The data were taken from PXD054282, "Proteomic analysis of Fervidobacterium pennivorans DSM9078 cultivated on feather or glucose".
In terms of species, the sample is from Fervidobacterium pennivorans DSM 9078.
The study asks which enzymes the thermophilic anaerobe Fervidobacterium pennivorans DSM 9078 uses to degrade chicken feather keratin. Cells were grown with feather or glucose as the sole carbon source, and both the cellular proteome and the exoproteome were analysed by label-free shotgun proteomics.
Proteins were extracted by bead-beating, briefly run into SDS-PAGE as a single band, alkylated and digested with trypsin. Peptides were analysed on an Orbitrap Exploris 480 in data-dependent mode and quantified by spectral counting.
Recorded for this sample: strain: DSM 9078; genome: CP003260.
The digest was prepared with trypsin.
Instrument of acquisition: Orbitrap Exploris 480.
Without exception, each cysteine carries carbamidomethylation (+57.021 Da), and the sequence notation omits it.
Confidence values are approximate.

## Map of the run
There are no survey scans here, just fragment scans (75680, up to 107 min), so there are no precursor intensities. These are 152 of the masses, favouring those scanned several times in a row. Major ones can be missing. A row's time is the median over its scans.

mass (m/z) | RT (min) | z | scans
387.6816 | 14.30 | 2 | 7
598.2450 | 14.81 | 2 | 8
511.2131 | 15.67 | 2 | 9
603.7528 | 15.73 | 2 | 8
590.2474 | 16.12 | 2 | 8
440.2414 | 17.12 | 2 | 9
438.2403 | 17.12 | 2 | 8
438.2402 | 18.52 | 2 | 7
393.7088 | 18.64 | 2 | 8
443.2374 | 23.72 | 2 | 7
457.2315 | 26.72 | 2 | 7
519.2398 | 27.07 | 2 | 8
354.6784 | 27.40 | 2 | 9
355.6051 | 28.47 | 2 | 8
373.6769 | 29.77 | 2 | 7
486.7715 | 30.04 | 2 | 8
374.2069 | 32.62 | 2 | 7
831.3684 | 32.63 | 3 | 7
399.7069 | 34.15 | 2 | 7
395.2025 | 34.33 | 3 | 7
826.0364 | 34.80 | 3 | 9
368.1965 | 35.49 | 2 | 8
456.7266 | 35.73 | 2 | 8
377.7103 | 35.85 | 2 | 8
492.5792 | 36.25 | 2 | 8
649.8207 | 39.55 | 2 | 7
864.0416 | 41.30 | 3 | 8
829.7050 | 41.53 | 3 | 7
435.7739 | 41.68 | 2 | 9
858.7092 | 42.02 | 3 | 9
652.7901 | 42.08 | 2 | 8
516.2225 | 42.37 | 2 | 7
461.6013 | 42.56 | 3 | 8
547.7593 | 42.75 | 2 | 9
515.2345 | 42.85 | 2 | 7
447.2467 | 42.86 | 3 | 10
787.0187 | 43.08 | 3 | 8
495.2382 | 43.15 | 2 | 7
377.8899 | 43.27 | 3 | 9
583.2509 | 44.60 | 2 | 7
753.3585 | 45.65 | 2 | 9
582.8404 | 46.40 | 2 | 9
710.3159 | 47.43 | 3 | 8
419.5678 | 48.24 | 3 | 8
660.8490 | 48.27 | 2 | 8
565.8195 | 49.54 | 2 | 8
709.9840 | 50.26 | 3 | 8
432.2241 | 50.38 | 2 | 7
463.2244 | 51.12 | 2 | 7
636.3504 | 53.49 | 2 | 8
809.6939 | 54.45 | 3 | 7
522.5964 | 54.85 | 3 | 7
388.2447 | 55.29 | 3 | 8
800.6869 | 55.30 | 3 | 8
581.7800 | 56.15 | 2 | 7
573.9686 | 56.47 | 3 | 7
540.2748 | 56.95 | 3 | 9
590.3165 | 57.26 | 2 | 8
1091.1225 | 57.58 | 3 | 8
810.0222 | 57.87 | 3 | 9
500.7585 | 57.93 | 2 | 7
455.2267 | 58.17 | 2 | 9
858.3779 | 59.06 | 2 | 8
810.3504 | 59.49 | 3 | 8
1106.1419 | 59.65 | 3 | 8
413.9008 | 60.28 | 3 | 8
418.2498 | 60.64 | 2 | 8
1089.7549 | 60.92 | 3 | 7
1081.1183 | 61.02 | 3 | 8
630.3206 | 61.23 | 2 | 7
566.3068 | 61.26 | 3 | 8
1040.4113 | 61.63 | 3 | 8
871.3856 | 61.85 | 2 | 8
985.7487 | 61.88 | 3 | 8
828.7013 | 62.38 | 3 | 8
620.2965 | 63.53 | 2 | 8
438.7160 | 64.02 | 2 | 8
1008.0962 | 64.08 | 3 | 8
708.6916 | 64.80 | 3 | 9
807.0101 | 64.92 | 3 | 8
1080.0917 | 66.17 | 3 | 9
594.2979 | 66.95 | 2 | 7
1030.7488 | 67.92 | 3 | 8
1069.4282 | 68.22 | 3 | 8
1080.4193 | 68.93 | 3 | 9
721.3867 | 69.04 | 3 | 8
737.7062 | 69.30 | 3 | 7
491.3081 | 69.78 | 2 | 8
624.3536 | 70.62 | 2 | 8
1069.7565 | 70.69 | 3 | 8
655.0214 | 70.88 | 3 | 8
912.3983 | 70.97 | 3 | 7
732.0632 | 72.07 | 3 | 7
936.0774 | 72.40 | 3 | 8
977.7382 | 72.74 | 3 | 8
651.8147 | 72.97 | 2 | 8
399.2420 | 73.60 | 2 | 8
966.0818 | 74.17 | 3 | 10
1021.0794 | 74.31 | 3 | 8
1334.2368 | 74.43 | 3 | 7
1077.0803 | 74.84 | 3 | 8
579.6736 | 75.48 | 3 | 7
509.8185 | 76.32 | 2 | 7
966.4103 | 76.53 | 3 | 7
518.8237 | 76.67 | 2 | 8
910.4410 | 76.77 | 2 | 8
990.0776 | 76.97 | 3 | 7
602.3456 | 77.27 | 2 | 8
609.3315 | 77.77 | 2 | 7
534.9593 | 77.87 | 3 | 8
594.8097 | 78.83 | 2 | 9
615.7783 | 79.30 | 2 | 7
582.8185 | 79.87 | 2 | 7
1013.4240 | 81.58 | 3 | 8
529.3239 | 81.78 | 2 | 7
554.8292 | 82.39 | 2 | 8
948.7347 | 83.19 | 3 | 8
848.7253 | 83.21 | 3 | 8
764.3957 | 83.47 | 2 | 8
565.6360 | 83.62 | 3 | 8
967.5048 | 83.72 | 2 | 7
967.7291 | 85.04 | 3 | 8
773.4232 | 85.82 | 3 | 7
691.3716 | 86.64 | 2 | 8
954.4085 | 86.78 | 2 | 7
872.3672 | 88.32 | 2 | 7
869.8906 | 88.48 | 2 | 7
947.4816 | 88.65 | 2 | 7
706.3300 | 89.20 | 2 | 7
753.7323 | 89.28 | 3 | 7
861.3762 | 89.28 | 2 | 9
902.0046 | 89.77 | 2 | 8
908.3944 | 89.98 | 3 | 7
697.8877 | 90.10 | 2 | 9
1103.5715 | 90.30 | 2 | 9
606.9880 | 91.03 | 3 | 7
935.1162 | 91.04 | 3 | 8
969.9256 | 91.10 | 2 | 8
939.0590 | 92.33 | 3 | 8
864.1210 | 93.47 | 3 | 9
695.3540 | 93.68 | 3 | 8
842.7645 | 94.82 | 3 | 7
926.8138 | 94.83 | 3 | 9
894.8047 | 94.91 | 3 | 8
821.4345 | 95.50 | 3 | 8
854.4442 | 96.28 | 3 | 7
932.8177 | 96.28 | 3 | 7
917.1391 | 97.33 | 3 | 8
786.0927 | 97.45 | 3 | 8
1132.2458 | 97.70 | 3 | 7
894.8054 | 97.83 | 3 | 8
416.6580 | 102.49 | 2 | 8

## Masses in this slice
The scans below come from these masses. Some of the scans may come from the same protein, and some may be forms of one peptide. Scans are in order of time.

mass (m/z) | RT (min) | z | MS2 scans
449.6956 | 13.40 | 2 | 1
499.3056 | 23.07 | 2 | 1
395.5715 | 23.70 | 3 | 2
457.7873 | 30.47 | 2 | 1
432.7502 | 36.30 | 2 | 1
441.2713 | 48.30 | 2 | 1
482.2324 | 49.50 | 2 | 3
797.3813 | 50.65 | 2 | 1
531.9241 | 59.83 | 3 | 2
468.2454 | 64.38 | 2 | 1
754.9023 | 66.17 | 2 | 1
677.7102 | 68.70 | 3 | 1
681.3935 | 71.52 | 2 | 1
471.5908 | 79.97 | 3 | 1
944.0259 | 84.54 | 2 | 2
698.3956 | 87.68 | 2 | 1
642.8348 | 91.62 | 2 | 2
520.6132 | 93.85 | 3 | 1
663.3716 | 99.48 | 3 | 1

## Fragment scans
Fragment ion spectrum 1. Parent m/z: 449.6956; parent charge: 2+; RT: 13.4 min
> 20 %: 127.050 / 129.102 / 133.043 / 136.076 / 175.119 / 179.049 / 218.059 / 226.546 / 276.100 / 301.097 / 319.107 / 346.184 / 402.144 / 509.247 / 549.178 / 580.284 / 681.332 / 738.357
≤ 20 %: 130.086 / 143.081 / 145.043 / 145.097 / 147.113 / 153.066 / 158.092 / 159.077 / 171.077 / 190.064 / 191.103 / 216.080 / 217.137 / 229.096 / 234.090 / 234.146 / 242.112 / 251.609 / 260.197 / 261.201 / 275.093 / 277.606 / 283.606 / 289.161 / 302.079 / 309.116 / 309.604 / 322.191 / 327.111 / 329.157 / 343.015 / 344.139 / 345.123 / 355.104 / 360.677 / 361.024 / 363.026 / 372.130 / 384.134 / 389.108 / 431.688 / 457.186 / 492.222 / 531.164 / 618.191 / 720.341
Peptide call: no peptide assigned

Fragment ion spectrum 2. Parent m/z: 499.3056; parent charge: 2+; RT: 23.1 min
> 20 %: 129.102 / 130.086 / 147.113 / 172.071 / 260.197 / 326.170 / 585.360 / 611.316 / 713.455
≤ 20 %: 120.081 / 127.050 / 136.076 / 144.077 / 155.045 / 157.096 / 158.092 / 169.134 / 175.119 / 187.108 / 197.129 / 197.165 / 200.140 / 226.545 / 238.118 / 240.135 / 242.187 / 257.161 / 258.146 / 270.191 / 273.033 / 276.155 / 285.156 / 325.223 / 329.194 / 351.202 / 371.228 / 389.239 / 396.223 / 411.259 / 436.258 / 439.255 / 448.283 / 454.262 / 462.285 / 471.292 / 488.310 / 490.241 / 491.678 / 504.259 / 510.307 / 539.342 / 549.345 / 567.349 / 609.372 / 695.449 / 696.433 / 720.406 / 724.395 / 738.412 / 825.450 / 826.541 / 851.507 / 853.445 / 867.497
Peptide call: GNIKPVELK
Certainty: 99%
Annotated peaks: 147.113 [y1], 260.197 [y2], 389.239 [y3], 488.310 [y4], 585.360 [y5], 713.455 [y6], 826.541 [y7], 172.071 [b2], 285.156 [b3], 510.307 [b5], 609.372 [b6], 738.412 [b7], 129.102 [y1-H2O], 130.086 [y1-NH3], 242.187 [y2-H2O], 371.228 [y3-H2O], 567.349 [y5-H2O], 695.449 [y6-H2O], 696.433 [y6-NH3], 462.285 [y8-NH3²⁺], 155.045 [b2-NH3], 396.223 [b4-NH3], 720.406 [b7-H2O], 144.077 [a2], 257.161 [a3], 169.134 [internal PV-CO], 197.129 [internal PV], 325.223 [internal KPV], 326.170 [internal PVE], 439.255 [internal PVEL], 454.262 [internal KPVE]

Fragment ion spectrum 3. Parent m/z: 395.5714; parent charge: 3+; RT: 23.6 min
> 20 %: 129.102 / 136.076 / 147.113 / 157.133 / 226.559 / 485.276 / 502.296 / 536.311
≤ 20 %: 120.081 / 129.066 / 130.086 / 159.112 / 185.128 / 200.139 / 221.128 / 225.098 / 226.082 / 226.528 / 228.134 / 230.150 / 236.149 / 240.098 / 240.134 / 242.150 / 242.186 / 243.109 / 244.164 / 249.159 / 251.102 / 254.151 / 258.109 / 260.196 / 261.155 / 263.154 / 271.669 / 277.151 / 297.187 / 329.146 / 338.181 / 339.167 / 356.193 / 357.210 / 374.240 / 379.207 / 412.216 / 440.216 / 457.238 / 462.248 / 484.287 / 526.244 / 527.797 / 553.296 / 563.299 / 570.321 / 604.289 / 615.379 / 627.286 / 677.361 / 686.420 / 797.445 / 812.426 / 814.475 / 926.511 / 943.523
Peptide call: IKEQALQNIK
Certainty: 99%
Annotated peaks: 147.113 [y1], 260.196 [y2], 374.240 [y3], 502.296 [y4], 615.379 [y5], 686.420 [y6], 814.475 [y7], 943.523 [y8], 536.311 [y9²⁺], 242.186 [b2], 570.321 [b5], 129.102 [y1-H2O], 130.086 [y1-NH3], 357.210 [y3-NH3], 484.287 [y4-H2O], 485.276 [y4-NH3], 797.445 [y7-NH3], 527.797 [y9-NH3²⁺], 553.296 [b5-NH3], 277.151 [b5-NH3²⁺], 329.146 [internal EQA], 356.193 [internal LQN], 457.238 [internal KEQA]

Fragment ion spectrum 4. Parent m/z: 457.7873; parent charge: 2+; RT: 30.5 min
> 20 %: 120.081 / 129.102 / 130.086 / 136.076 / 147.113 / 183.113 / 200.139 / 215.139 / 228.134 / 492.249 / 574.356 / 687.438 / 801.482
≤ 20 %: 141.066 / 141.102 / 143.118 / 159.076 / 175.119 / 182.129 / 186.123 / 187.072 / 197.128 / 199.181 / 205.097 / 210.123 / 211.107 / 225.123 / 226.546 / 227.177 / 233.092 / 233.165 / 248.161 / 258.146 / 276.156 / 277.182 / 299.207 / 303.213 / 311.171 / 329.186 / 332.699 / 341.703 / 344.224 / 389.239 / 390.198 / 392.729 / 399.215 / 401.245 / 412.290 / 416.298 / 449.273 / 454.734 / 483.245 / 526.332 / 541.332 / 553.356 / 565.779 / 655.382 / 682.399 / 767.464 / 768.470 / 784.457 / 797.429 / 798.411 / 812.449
Peptide call: QVLSNLLK
Certainty: 60%
Annotated peaks: 147.113 [y1], 574.356 [y5], 687.438 [y6], 344.224 [y6²⁺], 228.134 [b2], 655.382 [b6], 129.102 [y1-H2O], 130.086 [y1-NH3], 210.123 [b2-H2O], 211.107 [b2-NH3], 200.139 [a2], 449.273 [parent-NH3²⁺]

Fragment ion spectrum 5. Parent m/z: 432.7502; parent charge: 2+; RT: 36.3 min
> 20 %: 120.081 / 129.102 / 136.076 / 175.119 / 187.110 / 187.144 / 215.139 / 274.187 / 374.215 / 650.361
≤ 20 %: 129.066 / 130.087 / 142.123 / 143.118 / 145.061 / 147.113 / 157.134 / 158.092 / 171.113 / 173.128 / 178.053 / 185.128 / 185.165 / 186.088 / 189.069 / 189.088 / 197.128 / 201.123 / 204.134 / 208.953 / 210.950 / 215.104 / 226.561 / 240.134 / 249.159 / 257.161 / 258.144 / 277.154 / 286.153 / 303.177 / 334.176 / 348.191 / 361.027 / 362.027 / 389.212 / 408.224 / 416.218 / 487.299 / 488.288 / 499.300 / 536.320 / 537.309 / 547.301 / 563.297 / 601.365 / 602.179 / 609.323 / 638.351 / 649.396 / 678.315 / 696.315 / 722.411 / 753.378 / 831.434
Peptide call: TIYLAAGR
Certainty: 99%
Annotated peaks: 175.119 [y1], 303.177 [y3], 374.215 [y4], 487.299 [y5], 650.361 [y6], 215.139 [b2], 158.092 [y1-NH3], 286.153 [y3-NH3], 197.128 [b2-H2O], 187.144 [a2], 129.066 [internal AG], 157.134 [internal LA-CO], 185.128 [internal LA], 249.159 [internal IY-CO], 277.154 [internal IY], 348.191 [internal YLA], 136.076 [imm Y]

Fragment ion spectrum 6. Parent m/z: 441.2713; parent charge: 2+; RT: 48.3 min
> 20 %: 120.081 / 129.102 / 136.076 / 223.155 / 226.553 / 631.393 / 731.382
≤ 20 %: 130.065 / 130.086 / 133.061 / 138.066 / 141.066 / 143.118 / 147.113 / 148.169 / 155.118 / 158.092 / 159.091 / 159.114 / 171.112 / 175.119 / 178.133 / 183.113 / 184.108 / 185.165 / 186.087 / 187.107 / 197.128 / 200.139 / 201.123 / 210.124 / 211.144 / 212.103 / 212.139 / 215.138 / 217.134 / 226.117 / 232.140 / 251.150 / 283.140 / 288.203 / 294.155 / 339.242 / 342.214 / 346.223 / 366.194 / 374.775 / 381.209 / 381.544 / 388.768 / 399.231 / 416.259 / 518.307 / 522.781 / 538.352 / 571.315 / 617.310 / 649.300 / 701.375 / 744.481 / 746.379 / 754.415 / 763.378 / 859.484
Peptide call: unidentified

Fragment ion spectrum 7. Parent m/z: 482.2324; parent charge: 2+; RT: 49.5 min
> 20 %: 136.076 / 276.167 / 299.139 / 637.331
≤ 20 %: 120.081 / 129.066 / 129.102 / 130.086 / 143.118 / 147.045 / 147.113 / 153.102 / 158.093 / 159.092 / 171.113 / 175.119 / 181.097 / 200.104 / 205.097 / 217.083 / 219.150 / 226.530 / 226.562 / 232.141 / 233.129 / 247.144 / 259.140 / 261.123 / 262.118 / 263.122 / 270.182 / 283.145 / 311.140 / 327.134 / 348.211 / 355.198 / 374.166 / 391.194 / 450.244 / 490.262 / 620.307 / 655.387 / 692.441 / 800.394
Peptide call: YYFVDTR
Certainty: 99%
Annotated peaks: 175.119 [y1], 276.167 [y2], 391.194 [y3], 490.262 [y4], 637.331 [y5], 800.394 [y6], 327.134 [b2], 158.093 [y1-NH3], 259.140 [y2-NH3], 374.166 [y3-NH3], 620.307 [y5-NH3], 299.139 [a2], 217.083 [internal DT], 219.150 [internal FV-CO], 247.144 [internal FV], 283.145 [internal YF-CO], 311.140 [internal YF], 120.081 [imm F], 136.076 [imm Y]

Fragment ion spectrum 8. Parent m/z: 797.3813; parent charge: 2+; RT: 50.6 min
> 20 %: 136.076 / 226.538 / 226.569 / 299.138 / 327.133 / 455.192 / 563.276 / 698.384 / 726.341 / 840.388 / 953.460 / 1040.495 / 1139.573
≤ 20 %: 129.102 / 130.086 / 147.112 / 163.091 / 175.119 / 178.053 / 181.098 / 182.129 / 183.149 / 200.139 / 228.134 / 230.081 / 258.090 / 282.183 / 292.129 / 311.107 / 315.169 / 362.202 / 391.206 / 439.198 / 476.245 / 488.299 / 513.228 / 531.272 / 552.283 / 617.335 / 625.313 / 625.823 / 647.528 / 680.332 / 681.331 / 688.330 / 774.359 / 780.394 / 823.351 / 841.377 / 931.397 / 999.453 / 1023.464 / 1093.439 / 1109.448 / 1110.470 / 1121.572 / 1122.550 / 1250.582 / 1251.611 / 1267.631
Peptide call: YYQVSLNYSNSQK
Certainty: 99%
Annotated peaks: 147.112 [y1], 362.202 [y3], 476.245 [y4], 563.276 [y5], 726.341 [y6], 840.388 [y7], 953.460 [y8], 1040.495 [y9], 1139.573 [y10], 1267.631 [y11], 327.133 [b2], 455.192 [b3], 129.102 [y1-H2O], 130.086 [y1-NH3], 823.351 [y7-NH3], 1023.464 [y9-NH3], 1122.550 [y10-NH3], 1250.582 [y11-NH3], 625.313 [y11-H2O²⁺], 299.138 [a2], 200.139 [internal QV-CO], 228.134 [internal QV], 292.129 [internal YQ], 136.076 [imm Y]

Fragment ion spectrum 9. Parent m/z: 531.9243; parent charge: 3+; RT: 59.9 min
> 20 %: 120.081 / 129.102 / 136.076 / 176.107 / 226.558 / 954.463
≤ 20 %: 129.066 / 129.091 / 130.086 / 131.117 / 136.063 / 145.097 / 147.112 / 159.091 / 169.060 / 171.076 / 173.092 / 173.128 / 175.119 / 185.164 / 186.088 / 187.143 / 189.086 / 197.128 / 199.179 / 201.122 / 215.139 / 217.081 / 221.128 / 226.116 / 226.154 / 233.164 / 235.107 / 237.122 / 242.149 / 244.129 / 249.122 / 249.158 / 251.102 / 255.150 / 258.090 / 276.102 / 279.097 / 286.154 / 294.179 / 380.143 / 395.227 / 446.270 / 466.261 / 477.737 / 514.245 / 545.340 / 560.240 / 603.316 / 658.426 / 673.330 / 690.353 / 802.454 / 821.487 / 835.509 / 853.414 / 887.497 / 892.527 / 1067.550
Peptide call: FTDYLTYSHATFK
Certainty: 99%
Annotated peaks: 147.112 [y1], 294.179 [y2], 395.227 [y3], 466.261 [y4], 603.316 [y5], 690.353 [y6], 853.414 [y7], 954.463 [y8], 477.737 [y8²⁺], 1067.550 [y9], 673.330 [y11²⁺], 249.122 [b2], 129.102 [y1-H2O], 130.086 [y1-NH3], 221.128 [a2], 145.097 [internal AT-CO], 173.092 [internal AT], 187.143 [internal LT-CO], 189.086 [internal TD-CO], 197.128 [internal LT-H2O], 215.139 [internal LT], 217.081 [internal TD], 251.102 [internal YS], 279.097 [internal DY], 380.143 [internal TDY], 120.081 [imm F], 136.076 [imm Y]

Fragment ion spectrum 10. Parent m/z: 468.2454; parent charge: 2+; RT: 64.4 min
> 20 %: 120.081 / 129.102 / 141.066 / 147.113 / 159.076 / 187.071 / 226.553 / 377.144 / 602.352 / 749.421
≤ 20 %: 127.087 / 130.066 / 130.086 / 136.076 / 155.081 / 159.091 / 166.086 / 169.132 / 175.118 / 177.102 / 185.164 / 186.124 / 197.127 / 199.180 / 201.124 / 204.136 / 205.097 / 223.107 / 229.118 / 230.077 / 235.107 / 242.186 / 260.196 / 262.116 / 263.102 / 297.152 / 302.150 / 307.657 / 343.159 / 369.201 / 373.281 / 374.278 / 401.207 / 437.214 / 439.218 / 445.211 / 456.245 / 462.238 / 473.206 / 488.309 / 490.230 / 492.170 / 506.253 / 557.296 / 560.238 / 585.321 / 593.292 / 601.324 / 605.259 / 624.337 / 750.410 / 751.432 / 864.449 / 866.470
Peptide call: ADFNDLLK
Certainty: 99%
Annotated peaks: 147.113 [y1], 260.196 [y2], 373.281 [y3], 488.309 [y4], 602.352 [y5], 749.421 [y6], 864.449 [y7], 187.071 [b2], 129.102 [y1-H2O], 130.086 [y1-NH3], 242.186 [y2-H2O], 585.321 [y5-NH3], 159.076 [a2], 201.124 [internal DL-CO], 229.118 [internal DL], 230.077 [internal ND], 235.107 [internal DF-CO], 262.116 [internal FN], 263.102 [internal DF], 343.159 [internal NDL], 377.144 [internal DFN], 456.245 [internal NDLL], 490.230 [internal FNDL], 492.170 [internal DFND], 120.081 [imm F]

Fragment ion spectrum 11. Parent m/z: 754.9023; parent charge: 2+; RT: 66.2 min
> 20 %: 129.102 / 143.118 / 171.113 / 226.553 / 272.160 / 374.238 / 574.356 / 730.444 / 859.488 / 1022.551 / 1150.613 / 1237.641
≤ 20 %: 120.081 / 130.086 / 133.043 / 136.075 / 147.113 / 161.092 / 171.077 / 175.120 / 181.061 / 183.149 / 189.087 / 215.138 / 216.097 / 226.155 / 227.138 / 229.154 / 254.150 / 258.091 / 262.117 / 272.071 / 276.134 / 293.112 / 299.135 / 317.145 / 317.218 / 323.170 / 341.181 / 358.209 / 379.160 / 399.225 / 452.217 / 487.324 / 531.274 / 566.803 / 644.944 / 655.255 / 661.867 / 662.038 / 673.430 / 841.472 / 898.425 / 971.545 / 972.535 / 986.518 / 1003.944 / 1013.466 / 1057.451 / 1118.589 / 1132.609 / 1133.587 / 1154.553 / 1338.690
Peptide call: GLTSQYEGVSLGGLK
Certainty: 99%
Annotated peaks: 147.113 [y1], 317.218 [y3], 374.238 [y4], 487.324 [y5], 574.356 [y6], 673.430 [y7], 730.444 [y8], 859.488 [y9], 1022.551 [y10], 1150.613 [y11], 1237.641 [y12], 1338.690 [y13], 171.113 [b2], 272.160 [b3], 129.102 [y1-H2O], 130.086 [y1-NH3], 841.472 [y9-H2O], 1132.609 [y11-H2O], 1133.587 [y11-NH3], 566.803 [y11-H2O²⁺], 254.150 [b3-H2O], 341.181 [b4-H2O], 143.118 [a2], 161.092 [internal TS-CO], 171.077 [internal TS-H2O], 189.087 [internal TS], 215.138 [internal LT], 216.097 [internal SQ], 293.112 [internal YE], 299.135 [internal TSQ-H2O], 317.145 [internal TSQ], 379.160 [internal SQY], 136.075 [imm Y]

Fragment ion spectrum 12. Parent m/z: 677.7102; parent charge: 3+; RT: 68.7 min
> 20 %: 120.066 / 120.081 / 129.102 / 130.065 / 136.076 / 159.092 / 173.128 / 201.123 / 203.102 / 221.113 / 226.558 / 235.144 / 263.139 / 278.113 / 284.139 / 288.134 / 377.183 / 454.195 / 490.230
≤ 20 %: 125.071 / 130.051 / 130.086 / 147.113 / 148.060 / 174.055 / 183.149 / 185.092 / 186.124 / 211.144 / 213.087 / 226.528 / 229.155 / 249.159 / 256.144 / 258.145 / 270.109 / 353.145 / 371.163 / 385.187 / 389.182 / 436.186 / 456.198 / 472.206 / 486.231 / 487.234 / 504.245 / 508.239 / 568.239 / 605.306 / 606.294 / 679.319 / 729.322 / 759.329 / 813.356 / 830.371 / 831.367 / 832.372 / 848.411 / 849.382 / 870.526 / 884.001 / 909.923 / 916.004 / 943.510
Peptide call: SLEELM(ox)KIKEQALQNIK
Certainty: 60%
Annotated peaks: 147.113 [y1], 943.510 [y8], 916.004 [y15²⁺], 201.123 [b2], 129.102 [y1-H2O], 130.086 [y1-NH3], 884.001 [y15-CH4SO²⁺], 173.128 [a2]

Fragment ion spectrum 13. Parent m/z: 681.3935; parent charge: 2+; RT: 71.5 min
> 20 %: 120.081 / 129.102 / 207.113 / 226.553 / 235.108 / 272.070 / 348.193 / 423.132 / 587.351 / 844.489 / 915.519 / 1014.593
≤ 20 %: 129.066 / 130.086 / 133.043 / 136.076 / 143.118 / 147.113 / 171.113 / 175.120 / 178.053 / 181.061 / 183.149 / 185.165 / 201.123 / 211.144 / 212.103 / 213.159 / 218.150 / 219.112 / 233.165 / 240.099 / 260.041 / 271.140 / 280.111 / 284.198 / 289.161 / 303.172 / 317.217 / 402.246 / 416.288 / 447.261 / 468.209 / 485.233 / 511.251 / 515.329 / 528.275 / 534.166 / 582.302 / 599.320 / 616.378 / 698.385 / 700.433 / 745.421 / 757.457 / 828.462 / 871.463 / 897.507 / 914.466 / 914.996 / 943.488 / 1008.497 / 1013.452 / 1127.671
Peptide call: SFIVASGIGNVVAK
Certainty: 99%
Annotated peaks: 147.113 [y1], 218.150 [y2], 317.217 [y3], 416.288 [y4], 587.351 [y6], 700.433 [y7], 757.457 [y8], 844.489 [y9], 915.519 [y10], 1014.593 [y11], 1127.671 [y12], 235.108 [b2], 348.193 [b3], 447.261 [b4], 129.102 [y1-H2O], 130.086 [y1-NH3], 201.123 [y2-NH3], 897.507 [y10-H2O], 207.113 [a2], 143.118 [internal VA-CO], 171.113 [internal VA], 185.165 [internal IV-CO], 213.159 [internal IV], 271.140 [internal GNV], 284.198 [internal IVA], 120.081 [imm F]

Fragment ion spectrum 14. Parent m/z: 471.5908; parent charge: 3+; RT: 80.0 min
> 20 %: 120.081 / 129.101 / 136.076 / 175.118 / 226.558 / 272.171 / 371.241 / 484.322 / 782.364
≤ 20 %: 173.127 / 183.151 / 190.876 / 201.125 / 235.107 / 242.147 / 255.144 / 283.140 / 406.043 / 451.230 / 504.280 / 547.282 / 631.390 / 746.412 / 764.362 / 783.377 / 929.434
Peptide call: KLFDYDFIVPR
Certainty: 99%
Annotated peaks: 175.118 [y1], 272.171 [y2], 371.241 [y3], 484.322 [y4], 631.390 [y5], 746.412 [y6], 504.280 [b4], 782.364 [b6], 929.434 [b7], 255.144 [y2-NH3], 764.362 [b6-H2O], 120.081 [imm F], 136.076 [imm Y]

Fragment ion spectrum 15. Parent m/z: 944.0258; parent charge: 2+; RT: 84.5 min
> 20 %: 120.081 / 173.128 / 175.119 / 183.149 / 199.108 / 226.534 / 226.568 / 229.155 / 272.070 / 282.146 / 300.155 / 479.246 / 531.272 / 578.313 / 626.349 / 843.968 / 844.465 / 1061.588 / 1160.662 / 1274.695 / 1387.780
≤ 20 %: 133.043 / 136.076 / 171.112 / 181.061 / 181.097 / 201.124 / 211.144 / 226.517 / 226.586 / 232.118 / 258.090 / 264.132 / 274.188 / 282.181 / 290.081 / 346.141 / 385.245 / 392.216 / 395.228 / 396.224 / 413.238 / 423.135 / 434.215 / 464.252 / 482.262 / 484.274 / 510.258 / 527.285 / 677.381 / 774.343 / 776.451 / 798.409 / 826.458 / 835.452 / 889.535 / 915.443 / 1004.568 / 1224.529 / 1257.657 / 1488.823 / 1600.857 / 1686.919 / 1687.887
Peptide call: SIPTTLNVGDIVVVSGSTK
Certainty: 99%
Annotated peaks: 392.216 [y4], 479.246 [y5], 578.313 [y6], 677.381 [y7], 776.451 [y8], 889.535 [y9], 1004.568 [y10], 1061.588 [y11], 1160.662 [y12], 1274.695 [y13], 1387.780 [y14], 1488.823 [y15], 1686.919 [y17], 843.968 [y17²⁺], 201.124 [b2], 826.458 [b8], 1257.657 [y13-NH3], 835.452 [y17-NH3²⁺], 482.262 [b5-H2O], 173.128 [a2], 282.146 [internal PTT-H2O], 300.155 [internal PTT], 385.245 [internal VVVS], 413.238 [internal IPTT], 527.285 [internal PTTLN], 626.349 [internal PTTLNV], 844.465 [y17²⁺+i]

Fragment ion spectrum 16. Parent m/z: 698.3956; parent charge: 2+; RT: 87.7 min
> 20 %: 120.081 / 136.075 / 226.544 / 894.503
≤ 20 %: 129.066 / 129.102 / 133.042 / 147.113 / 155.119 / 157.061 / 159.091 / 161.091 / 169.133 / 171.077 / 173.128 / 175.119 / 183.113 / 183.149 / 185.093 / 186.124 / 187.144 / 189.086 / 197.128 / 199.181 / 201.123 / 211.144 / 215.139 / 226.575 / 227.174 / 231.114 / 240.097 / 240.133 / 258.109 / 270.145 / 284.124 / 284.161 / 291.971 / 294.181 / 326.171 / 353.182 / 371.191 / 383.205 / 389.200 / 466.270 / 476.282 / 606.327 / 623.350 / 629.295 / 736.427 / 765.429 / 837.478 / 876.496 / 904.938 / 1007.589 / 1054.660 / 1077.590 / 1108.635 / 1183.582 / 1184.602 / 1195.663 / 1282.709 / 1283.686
Peptide call: LSSTIGTIFSTLR
Certainty: 99%
Annotated peaks: 175.119 [y1], 476.282 [y4], 623.350 [y5], 736.427 [y6], 837.478 [y7], 894.503 [y8], 1007.589 [y9], 1108.635 [y10], 1195.663 [y11], 1282.709 [y12], 201.123 [b2], 389.200 [b4], 606.327 [y5-NH3], 876.496 [y8-H2O], 183.113 [b2-H2O], 270.145 [b3-H2O], 371.191 [b4-H2O], 173.128 [a2], 161.091 [internal ST-CO], 171.077 [internal ST-H2O], 187.144 [internal TI-CO], 189.086 [internal ST], 197.128 [internal TI-H2O], 215.139 [internal TI], 120.081 [imm F]

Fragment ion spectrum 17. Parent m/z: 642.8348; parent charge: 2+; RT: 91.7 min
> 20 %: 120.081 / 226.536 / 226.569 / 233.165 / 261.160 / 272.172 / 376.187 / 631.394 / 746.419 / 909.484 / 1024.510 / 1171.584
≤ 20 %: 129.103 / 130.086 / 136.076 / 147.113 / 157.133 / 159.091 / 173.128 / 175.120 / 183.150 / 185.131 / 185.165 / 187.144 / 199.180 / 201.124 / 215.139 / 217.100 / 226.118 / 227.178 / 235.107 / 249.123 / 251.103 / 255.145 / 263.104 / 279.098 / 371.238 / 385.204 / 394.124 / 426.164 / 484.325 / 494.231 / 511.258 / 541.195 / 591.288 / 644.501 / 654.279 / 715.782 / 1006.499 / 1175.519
Against scan 14, this peptide measures about 128.10 Da lighter. The peaks in common include that scan's y1, y2, y3, y4, y5 and y6. Moved by the same mass: that scan's b4 to 376.187 (b3 here), b6 to 654.279 (b5 here).
Peptide call: LFDYDFIVPR
Certainty: 99%
Annotated peaks: 175.120 [y1], 272.172 [y2], 371.238 [y3], 484.325 [y4], 631.394 [y5], 746.419 [y6], 909.484 [y7], 1024.510 [y8], 1171.584 [y9], 261.160 [b2], 376.187 [b3], 654.279 [b5], 255.145 [y2-NH3], 1006.499 [y8-H2O], 233.165 [a2], 235.107 [internal FD-CO], 251.103 [internal DY-CO], 263.104 [internal FD], 279.098 [internal DY], 394.124 [internal DYD], 426.164 [internal FDY], 541.195 [internal FDYD], 120.081 [imm F], 136.076 [imm Y]

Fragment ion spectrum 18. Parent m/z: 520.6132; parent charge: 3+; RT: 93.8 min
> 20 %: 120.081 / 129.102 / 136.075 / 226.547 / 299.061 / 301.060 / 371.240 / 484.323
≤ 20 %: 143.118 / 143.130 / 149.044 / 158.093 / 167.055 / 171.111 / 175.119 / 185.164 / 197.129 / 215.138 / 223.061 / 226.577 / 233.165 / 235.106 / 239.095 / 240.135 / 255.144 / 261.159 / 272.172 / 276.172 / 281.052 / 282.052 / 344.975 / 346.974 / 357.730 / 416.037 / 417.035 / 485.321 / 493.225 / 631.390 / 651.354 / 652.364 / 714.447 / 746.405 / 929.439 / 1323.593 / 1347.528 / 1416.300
Compared with scan 14, this peptide measures about 147.07 Da heavier. Shared peaks include scan 14's y1, y2, y3, y4 and y5. Moved by the same mass: that scan's b4 to 651.354 (b5 here), b6 to 929.439 (b7 here).
Peptide call: FKLFDYDFIVPR
Certainty: 99%
Annotated peaks: 175.119 [y1], 272.172 [y2], 371.240 [y3], 484.323 [y4], 631.390 [y5], 276.172 [b2], 651.354 [b5], 929.439 [b7], 158.093 [y1-NH3], 255.144 [y2-NH3], 120.081 [imm F], 136.075 [imm Y]

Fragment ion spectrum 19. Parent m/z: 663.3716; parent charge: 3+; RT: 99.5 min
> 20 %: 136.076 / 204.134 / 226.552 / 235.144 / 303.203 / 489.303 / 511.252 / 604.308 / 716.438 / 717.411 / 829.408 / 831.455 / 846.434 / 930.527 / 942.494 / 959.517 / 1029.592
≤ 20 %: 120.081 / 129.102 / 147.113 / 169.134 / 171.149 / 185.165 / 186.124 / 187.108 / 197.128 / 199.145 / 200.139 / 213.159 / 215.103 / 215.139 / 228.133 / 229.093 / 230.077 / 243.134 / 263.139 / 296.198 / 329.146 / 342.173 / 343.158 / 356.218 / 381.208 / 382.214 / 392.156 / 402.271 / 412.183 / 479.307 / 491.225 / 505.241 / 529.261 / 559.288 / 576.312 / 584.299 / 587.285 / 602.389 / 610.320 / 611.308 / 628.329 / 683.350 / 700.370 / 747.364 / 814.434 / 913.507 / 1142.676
Peptide call: VYNNILEIVVDNISVVGK
Certainty: 95%
Annotated peaks: 147.113 [y1], 204.134 [y2], 303.203 [y3], 402.271 [y4], 489.303 [y5], 602.389 [y6], 716.438 [y7], 831.455 [y8], 930.527 [y9], 1029.592 [y10], 1142.676 [y11], 263.139 [b2], 491.225 [b4], 604.308 [b5], 846.434 [b7], 959.517 [b8], 129.102 [y1-H2O], 186.124 [y2-H2O], 187.108 [y2-NH3], 814.434 [y8-NH3], 913.507 [y9-NH3], 587.285 [b5-NH3], 700.370 [b6-NH3], 829.408 [b7-NH3], 942.494 [b8-NH3], 235.144 [a2], 576.312 [a5], 171.149 [internal VV-CO], 185.165 [internal IV-CO], 199.145 [internal VV], 200.139 [internal NI-CO], 213.159 [internal IV], 215.103 [internal VD], 215.139 [internal LE-CO], 228.133 [internal NI], 229.093 [internal NN], 230.077 [internal DN], 243.134 [internal LE], 329.146 [internal VDN], 356.218 [internal ILE], 392.156 [internal YNN], 505.241 [internal YNNI], 136.076 [imm Y]

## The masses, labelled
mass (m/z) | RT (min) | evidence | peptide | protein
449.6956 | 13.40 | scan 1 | unknown | -
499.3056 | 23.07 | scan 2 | GNIKPVELK | Uncharacterized protein (H9UEV5)
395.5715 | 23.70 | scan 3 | IKEQALQNIK | Ferredoxin (H9UCH8)
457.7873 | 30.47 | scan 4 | QVLSNLLK (uncertain) | a variant or close relative of L-serine dehydratase (H9UEG1), if the peptide is right
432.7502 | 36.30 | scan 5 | TIYLAAGR | Uncharacterized protein (H9UEV5)
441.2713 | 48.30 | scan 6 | unknown | -
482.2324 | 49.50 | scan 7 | YYFVDTR | Uncharacterized protein (H9UEV5)
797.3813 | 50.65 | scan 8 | YYQVSLNYSNSQK | Uncharacterized protein (H9UEV5)
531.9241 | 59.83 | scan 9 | FTDYLTYSHATFK | Uncharacterized protein (H9UEV5)
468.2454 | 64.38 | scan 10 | ADFNDLLK | L-serine dehydratase (H9UEG1)
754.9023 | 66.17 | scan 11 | GLTSQYEGVSLGGLK | Uncharacterized protein (H9UEV5)
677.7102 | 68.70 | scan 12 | SLEELM(ox)KIKEQALQNIK (uncertain) | Ferredoxin (H9UCH8), if the peptide is right
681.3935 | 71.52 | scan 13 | SFIVASGIGNVVAK | L-serine dehydratase (H9UEG1)
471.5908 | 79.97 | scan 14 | KLFDYDFIVPR | Uncharacterized protein (H9UEV5)
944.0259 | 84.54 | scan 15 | SIPTTLNVGDIVVVSGSTK | Uncharacterized protein (H9UEV5)
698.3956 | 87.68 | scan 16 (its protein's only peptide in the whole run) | LSSTIGTIFSTLR | Probable membrane transporter protein (H9UCT6) (rests on one peptide)
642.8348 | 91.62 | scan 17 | LFDYDFIVPR | Uncharacterized protein (H9UEV5)
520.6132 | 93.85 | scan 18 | FKLFDYDFIVPR | Uncharacterized protein (H9UEV5)
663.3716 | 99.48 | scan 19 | VYNNILEIVVDNISVVGK | Uncharacterized protein (H9UEV5)

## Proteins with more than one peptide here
- Scans 2, 5, 7, 8, 9, 11, 14, 15, 17, 18 and 19: 11 peptides of Uncharacterized protein (Ferpe_2000, H9UEV5). These scans cover residues 66-95, 105-112, 118-132, 195-207 and 425-470 of its 551 residues.
- Scans 10 and 13: 2 peptides of L-serine dehydratase (Ferpe_1854, H9UEG1). These scans cover residues 130-151 of its 290 residues. Scan 4 may belong here too.